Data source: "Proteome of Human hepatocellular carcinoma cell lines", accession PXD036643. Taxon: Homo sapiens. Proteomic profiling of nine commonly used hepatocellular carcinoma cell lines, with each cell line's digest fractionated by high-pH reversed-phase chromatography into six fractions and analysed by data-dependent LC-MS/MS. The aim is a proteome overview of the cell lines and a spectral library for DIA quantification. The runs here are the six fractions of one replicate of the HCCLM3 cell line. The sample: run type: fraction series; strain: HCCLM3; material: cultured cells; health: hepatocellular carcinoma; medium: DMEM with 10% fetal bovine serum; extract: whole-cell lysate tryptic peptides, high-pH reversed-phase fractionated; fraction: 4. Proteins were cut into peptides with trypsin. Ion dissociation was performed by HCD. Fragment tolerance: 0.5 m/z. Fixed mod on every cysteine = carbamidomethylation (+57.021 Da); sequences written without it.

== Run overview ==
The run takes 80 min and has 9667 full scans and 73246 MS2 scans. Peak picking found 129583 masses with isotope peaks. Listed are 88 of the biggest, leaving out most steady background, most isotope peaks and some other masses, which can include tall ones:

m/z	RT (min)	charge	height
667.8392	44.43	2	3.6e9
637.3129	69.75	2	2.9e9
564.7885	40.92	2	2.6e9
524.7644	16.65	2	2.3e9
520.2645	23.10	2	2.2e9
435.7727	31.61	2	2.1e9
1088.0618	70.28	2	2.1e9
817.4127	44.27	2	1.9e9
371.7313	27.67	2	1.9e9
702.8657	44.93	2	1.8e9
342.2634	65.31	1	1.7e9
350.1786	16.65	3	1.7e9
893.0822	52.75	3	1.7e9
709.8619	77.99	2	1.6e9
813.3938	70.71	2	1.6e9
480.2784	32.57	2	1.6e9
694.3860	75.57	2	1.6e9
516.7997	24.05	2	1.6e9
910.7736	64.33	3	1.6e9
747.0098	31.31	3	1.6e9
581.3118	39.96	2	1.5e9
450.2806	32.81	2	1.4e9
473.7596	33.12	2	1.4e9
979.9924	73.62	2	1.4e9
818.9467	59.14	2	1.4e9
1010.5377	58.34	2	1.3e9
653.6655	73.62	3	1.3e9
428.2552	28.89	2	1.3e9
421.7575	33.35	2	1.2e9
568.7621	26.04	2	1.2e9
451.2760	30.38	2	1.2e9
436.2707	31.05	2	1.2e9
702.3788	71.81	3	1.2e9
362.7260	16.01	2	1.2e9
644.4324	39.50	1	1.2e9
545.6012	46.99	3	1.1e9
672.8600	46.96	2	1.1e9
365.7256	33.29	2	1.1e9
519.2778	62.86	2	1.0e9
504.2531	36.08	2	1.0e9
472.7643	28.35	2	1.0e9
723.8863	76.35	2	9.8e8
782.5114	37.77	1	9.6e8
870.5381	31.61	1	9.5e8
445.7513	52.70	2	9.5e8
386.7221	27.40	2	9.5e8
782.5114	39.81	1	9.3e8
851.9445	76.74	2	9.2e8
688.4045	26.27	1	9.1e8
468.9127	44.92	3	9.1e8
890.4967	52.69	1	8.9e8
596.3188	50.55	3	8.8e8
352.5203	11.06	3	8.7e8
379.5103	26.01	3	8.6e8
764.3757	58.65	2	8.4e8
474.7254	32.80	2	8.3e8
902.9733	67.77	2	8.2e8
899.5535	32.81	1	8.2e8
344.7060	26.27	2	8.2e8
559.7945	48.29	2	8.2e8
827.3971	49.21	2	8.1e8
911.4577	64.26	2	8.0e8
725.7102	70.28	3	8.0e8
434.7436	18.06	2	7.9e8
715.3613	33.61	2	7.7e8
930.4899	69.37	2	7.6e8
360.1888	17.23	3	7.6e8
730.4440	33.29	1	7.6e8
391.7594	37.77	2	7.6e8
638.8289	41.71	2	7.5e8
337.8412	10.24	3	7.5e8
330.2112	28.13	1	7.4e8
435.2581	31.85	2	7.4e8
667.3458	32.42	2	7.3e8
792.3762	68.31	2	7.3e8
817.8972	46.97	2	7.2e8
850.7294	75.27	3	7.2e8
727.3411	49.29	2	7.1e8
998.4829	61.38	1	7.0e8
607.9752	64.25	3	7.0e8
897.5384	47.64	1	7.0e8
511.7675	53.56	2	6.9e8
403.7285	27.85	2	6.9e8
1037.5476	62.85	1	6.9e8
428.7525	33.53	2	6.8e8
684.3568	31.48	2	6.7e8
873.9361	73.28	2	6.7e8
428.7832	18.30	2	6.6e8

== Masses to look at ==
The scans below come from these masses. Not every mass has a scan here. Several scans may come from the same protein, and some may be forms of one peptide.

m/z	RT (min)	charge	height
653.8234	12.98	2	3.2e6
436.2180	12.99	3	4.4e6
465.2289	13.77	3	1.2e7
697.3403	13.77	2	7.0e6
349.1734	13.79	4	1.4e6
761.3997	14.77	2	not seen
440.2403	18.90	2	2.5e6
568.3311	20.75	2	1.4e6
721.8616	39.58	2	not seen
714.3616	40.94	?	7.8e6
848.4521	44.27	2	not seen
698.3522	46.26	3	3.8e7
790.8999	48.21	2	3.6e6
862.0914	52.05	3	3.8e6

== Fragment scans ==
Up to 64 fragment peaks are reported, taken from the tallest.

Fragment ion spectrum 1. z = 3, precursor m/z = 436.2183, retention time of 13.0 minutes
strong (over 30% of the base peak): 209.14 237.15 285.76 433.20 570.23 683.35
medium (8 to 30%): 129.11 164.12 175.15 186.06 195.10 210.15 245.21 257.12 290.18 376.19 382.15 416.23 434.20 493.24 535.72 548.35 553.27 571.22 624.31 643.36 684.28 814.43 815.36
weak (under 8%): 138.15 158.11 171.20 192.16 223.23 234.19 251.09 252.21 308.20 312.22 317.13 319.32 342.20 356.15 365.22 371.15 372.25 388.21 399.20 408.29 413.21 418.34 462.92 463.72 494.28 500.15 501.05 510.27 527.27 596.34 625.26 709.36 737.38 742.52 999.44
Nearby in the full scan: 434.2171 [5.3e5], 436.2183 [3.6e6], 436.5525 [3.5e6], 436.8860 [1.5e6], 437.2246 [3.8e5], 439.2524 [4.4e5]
Rank 1: HVAGQMLHGGGSR - 0.99
Source protein: Carnitine O-acetyltransferase (CRAT, P43155)
What each peak is: y5 = 433.20 | y6 = 570.23 | a2 = 209.14 | y6^2 = 285.76 | b2 = 237.15 | y7 = 683.35 | b5 = 493.24 | y6 isotope = 571.22 | y8 = 814.43 | b6 = 624.31 | y5 isotope = 434.20 | y4 = 376.19 | y1 = 175.15 | y11^2 = 535.72 | y6-17 = 553.27 | y7 isotope = 684.28 | y5-17 = 416.23 | b3-18 = 290.18 | y8 isotope = 815.36 | y2-17 = 245.21 | y10 = 999.44 | b4 = 365.22 | y7^2 = 342.20 | y1-17 = 158.11 | y10^2 = 500.15 | b5 isotope = 494.28 | b3 = 308.20 | b6 isotope = 625.26 | y3 = 319.32 | b7 = 737.38

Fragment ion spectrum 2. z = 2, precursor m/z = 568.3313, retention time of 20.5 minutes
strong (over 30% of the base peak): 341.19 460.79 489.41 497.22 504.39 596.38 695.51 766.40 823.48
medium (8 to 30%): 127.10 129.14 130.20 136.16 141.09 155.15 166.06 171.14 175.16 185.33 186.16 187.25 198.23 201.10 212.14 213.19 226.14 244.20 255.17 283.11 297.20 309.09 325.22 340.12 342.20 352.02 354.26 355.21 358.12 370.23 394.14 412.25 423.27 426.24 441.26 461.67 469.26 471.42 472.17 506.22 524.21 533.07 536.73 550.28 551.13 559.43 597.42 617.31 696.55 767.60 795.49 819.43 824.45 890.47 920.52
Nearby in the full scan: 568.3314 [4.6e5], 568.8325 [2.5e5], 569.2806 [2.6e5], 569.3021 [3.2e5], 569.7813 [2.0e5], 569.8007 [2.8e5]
Rank 1: ASGPGAVVRPPK - 0.99
Source protein: RNA exonuclease 4 (REXO4, Q9GZR2)
What each peak is: y6 = 695.51 | y5 = 596.38 | y8 = 823.48 | y9^2 = 460.79 | y3 = 341.19 | y10^2 = 489.41 | y7 = 766.40 | y4 = 497.22 | y8 isotope = 824.45 | precursor-18^2 = 559.43 | y6 isotope = 696.55 | y9 = 920.52 | y2 = 244.20 | y2-18 = 226.14 | y5 isotope = 597.42 | b5 = 370.23 | b9 = 795.49 | b2-18 = 141.09 | b6-18 = 423.27 | b6 = 441.26 | y8^2 = 412.25

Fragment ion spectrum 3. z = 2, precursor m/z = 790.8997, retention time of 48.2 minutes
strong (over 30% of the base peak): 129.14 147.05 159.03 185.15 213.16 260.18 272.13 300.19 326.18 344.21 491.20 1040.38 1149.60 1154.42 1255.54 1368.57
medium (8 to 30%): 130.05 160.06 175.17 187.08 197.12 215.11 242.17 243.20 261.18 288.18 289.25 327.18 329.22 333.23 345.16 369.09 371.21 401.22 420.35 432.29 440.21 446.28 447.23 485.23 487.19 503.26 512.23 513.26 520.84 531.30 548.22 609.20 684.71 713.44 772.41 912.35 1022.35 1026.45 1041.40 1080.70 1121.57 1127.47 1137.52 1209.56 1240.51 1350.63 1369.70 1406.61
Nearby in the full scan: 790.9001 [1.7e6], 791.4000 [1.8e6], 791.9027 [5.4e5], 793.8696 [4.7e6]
Rank 1: IVLTNPVCTEVGEK, carrying a sodium ion in place of a proton (+21.982 Da) at an undetermined site - 0.90
Source protein: Eukaryotic translation initiation factor 2 subunit 3 (EIF2S3, P41091) (or a close relative)
What each peak is: a2 = 185.15 | y9 = 1040.38 | b2 = 213.16 | y11 = 1255.54 | y12 = 1368.57 | y10 = 1154.42 | y1 = 147.05 | y1-18 = 129.14 | b3 = 326.18 | b10 = 1149.60 | a5 = 513.26 | y9^2 = 520.84 | y3 = 333.23 | y9 isotope = 1041.40 | y4 = 432.29 | y12^2 = 684.71 | a13 = 1406.61 | y12 isotope = 1369.70

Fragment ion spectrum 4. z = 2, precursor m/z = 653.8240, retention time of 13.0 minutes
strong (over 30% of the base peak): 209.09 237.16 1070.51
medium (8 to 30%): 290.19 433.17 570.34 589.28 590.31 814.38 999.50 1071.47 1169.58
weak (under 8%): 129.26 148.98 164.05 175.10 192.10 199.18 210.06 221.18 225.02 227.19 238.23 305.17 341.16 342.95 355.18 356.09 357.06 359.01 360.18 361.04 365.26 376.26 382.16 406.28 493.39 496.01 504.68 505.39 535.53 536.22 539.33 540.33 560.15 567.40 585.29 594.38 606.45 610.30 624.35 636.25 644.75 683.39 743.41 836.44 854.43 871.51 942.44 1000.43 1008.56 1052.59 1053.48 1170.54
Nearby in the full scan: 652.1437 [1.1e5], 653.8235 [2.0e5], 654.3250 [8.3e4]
Same neutral mass as scan 1, at another charge and at about the same time. The peaks in common include that scan's b6, y1, y4, y5, y6, y7, y8 and y10.
Rank 1: HVAGQMLHGGGSR - 0.99
Source protein: Carnitine O-acetyltransferase (CRAT, P43155)
What each peak is: y11 = 1070.51 | a2 = 209.09 | b2 = 237.16 | y11 isotope = 1071.47 | y12 = 1169.58 | y10 = 999.50 | b3-18 = 290.19 | y6 = 570.34 | y5 = 433.17 | y8 = 814.38 | y10 isotope = 1000.43 | y7 = 683.39 | y12 isotope = 1170.54 | y11-17 = 1053.48 | y1 = 175.10 | b6 = 624.35 | b4 = 365.26 | y11-18 = 1052.59 | y9 = 942.44 | y12^2 = 585.29 | y4 = 376.26 | b5 = 493.39

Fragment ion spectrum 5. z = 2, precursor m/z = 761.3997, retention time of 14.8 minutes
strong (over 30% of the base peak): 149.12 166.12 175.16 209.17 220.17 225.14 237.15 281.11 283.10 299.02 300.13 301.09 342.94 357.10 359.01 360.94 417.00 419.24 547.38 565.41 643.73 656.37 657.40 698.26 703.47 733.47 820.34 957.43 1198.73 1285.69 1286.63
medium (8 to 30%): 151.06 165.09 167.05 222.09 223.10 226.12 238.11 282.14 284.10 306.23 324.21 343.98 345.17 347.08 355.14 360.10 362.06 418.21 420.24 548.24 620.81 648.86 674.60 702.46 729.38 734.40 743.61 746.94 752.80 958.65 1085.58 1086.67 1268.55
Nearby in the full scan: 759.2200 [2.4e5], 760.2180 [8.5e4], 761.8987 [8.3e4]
Rank 1: VHSLQHSGEKPFR - 0.99
Source protein: Zinc finger protein 652 (ZNF652, Q9Y2D9) (or a close relative)
What each peak is: b2 = 237.15 | y8 = 957.43 | y7 = 820.34 | y11 = 1285.69 | y3 = 419.24 | y11 isotope = 1286.63 | y10 = 1198.73 | a2 = 209.17 | y6 = 733.47 | y1 = 175.16 | y4 = 547.38 | b5 = 565.41 | b3-18 = 306.23 | b6 = 702.46 | y9 = 1085.58 | b12^2 = 674.60 | y3 isotope = 420.24 | b3 = 324.21

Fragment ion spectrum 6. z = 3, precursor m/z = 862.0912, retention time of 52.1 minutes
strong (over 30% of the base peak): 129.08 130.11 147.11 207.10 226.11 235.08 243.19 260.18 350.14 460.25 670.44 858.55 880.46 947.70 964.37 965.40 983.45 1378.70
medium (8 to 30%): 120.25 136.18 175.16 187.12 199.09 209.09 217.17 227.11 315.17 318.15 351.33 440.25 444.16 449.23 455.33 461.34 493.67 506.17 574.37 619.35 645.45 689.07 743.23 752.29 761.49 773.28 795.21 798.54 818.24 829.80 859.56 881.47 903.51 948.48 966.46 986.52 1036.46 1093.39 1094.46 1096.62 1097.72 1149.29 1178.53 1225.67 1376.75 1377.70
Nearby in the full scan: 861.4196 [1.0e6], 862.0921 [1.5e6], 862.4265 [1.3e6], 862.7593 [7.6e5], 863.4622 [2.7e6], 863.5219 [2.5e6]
Rank 1: SFDVNKPGCEVDDLKGGVAGGSILK + a sodium ion in place of a proton (+21.982 Da) (site open) - 0.90
Source protein: Eukaryotic translation initiation factor 2 subunit 3 (EIF2S3, P41091) (or a close relative)
What each peak is: b3 = 350.14 | y1-18 = 129.08 | a2 = 207.10 | y19^2 = 947.70 | y1 = 147.11 | b2 = 235.08 | y2 = 260.18 | y10 = 858.55 | y2-17 = 243.19 | y4 = 460.25 | y3^2 = 187.12 | b3 isotope = 351.33 | y10 isotope = 859.56 | y7 = 645.45 | y11 = 986.52 | b4 = 449.23 | y6 = 574.37 | b2-18 = 217.17 | b13^2 = 743.23

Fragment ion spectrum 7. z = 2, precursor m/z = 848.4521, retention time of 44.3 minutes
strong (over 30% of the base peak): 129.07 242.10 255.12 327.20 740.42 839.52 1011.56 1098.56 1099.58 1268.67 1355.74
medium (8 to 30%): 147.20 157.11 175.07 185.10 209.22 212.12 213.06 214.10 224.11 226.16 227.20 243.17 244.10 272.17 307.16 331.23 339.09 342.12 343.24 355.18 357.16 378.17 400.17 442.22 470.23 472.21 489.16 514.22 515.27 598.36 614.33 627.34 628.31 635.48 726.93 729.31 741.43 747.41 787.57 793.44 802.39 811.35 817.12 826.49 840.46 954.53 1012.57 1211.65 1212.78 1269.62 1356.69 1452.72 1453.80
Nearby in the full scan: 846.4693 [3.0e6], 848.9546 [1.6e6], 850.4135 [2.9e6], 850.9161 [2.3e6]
Rank 1: KDPSGLSGDVLINGAPR - 0.99
Source protein: Broad substrate specificity ATP-binding cassette transporter ABCG2 (ABCG2, Q9UNQ0)
What each peak is: y11 = 1098.56 | y11 isotope = 1099.58 | y10 = 1011.56 | y13 = 1268.67 | y14 = 1355.74 | y7 = 740.42 | y2-17 = 255.12 | y13 isotope = 1269.62 | y14 isotope = 1356.69 | y15 = 1452.72 | y15 isotope = 1453.80 | y2 = 272.17 | y5 = 514.22 | y6 = 627.34 | y10 isotope = 1012.57 | b2 = 244.10 | b2-18 = 226.16 | y9 = 954.53 | y12 = 1211.65 | y4 = 400.17 | y15^2 = 726.93 | y12 isotope = 1212.78 | y1-18 = 157.11 | y6 isotope = 628.31 | y1 = 175.07 | y5 isotope = 515.27 | y3 = 343.24 | b6 = 598.36

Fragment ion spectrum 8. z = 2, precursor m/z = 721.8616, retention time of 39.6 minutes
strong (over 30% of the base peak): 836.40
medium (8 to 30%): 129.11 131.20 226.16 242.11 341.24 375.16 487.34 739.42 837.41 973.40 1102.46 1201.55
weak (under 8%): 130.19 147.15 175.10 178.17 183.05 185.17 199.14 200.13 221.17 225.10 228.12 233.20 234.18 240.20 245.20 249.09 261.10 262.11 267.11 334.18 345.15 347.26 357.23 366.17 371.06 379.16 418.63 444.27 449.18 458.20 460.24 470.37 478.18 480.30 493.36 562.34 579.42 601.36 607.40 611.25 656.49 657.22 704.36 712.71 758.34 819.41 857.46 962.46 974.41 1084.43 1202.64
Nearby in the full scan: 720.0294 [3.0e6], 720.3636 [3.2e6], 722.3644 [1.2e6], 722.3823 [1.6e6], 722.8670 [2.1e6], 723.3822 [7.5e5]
Rank 1: IQVEHPQMTFGR - 0.99
Source protein: Protein SSX1 (SSX1, Q16384)
What each peak is: y7 = 836.40 | b2 = 242.11 | y10 = 1201.55 | y8 = 973.40 | y9 = 1102.46 | y7 isotope = 837.41 | y8^2 = 487.34 | b3 = 341.24 | y6 = 739.42 | y1 = 175.10 | b2-17 = 225.10 | y5 = 611.25 | y4 = 480.30 | y7-17 = 819.41 | b4 = 470.37 | y7^2 = 418.63 | y3 = 379.16 | b5 = 607.40 | y10^2 = 601.36 | y10 isotope = 1202.64 | y9-18 = 1084.43 | b6 = 704.36 | y8 isotope = 974.41

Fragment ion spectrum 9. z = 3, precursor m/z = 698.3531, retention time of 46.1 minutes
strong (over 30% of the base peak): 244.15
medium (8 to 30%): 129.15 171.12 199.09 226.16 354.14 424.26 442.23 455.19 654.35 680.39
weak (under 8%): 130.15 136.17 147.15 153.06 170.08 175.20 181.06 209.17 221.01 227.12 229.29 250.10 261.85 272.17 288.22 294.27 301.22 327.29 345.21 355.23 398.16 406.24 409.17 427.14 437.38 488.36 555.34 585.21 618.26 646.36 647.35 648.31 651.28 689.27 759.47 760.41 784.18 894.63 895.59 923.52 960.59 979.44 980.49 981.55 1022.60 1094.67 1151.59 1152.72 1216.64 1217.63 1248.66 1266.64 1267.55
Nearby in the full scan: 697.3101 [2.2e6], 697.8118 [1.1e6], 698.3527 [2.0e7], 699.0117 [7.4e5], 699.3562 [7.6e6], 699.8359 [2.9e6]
Rank 1: PKQPPKPPQIHYCDVCK with an M+1 precursor - 0.85
What each peak is: b2 = 226.16 | b3 = 354.14 | y1-18 = 129.15 | y1 = 147.15 | b9-18 = 980.49 | imm(Y) = 136.17 | y3 = 406.24 | b2-17 = 209.17 | b9-18 isotope = 981.55

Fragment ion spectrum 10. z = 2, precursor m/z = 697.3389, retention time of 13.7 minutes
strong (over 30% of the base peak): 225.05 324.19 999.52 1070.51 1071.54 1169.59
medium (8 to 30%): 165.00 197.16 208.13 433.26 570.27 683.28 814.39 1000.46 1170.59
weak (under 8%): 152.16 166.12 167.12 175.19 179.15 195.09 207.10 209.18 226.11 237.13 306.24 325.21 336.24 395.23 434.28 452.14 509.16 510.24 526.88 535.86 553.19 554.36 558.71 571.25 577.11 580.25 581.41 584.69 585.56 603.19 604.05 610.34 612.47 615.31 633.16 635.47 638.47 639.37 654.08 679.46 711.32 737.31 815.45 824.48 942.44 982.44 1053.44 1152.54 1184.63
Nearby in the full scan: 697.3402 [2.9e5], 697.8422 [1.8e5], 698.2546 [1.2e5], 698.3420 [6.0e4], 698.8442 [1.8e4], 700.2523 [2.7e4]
Relative to scan 4, the neutral mass is about 87.03 Da heavier. Shared peaks include that scan's y5, y6, y7, y8, y9, y10, y11 and y12. Moved by the same mass: that scan's b2 to 324.19 (b3 here), b4 to 452.14 (b5 here), b5 to 580.25 (b6 here), b6 to 711.32 (b7 here).
Rank 1: SHVAGQMLHGGGSR - 0.99
Source protein: Carnitine O-acetyltransferase (CRAT, P43155)
What each peak is: b2 = 225.05 | y11 = 1070.51 | y12 = 1169.59 | b3 = 324.19 | y10 = 999.52 | y11 isotope = 1071.54 | y12 isotope = 1170.59 | y6 = 570.27 | y5 = 433.26 | y8 = 814.39 | y7 = 683.28 | a2 = 197.16 | y9 = 942.44 | b6 = 580.25 | b4 = 395.23 | b3-18 = 306.24 | y11-17 = 1053.44 | y6-17 = 553.19 | y1 = 175.19 | y12-17 = 1152.54 | y11^2 = 535.86 | b8 = 824.48 | b7 = 711.32 | y10-17 = 982.44 | y6 isotope = 571.25 | y8 isotope = 815.45 | b2-18 = 207.10 | b5 = 452.14

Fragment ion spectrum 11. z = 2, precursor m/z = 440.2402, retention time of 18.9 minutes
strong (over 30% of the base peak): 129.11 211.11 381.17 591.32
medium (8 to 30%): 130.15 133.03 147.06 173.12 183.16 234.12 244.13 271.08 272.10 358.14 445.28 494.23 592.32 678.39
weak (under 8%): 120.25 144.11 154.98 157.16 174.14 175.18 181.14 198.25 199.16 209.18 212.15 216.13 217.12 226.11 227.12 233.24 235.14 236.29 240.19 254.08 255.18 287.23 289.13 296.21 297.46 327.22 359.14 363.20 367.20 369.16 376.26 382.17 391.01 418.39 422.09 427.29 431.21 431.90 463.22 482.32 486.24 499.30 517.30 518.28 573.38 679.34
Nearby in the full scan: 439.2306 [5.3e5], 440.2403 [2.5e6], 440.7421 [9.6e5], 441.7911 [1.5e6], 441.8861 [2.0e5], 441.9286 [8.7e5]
Rank 1: CKPIFSK - 0.99
Source protein: Eukaryotic translation initiation factor 2 subunit 3 (EIF2S3, P41091)
What each peak is: y1-18 = 129.11 | y5 = 591.32 | y3 = 381.17 | y2 = 234.12 | b2-17 = 272.10 | y1 = 147.06 | a3 = 358.14 | b2-18 = 271.08 | a1 = 133.03 | y5 isotope = 592.32 | y4 = 494.23 | b2 = 289.13 | y3 isotope = 382.17 | y2-18 = 216.13 | y5-18 = 573.38 | y3-18 = 363.20 | b4 = 499.30 | b3-17 = 369.16

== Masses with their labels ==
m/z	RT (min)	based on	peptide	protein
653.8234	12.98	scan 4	HVAGQMLHGGGSR	CRAT
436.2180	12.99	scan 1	HVAGQMLHGGGSR	CRAT
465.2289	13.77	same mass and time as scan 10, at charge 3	SHVAGQMLHGGGSR	CRAT
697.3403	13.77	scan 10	SHVAGQMLHGGGSR	CRAT
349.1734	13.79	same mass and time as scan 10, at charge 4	SHVAGQMLHGGGSR	CRAT
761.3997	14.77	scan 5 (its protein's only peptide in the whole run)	VHSLQHSGEKPFR	ZNF652 (or a close relative) (rests on one peptide)
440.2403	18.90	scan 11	CKPIFSK	EIF2S3
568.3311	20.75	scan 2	ASGPGAVVRPPK	REXO4
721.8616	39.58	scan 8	IQVEHPQMTFGR	SSX1
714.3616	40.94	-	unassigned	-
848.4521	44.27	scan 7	KDPSGLSGDVLINGAPR	ABCG2
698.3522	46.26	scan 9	PKQPPKPPQIHYCDVCK with an M+1 precursor	-
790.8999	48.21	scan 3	IVLTNPVCTEVGEK, carrying a sodium ion in place of a proton (+21.982 Da) at an undetermined site	EIF2S3 (or a close relative)
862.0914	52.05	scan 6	SFDVNKPGCEVDDLKGGVAGGSILK + a sodium ion in place of a proton (+21.982 Da) (site open)	EIF2S3 (or a close relative)

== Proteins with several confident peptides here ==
- Scans 1, 4 and 10: 2 peptides of Carnitine O-acetyltransferase (CRAT, P43155). These scans cover residues 302-315 of its 626 residues.
- Scans 3, 6 and 11: 3 peptides of Eukaryotic translation initiation factor 2 subunit 3 (EIF2S3, P41091). These scans cover residues 261-285, 311-317 and 427-440 of its 472 residues. 2 of the peptides could also come from a close relative.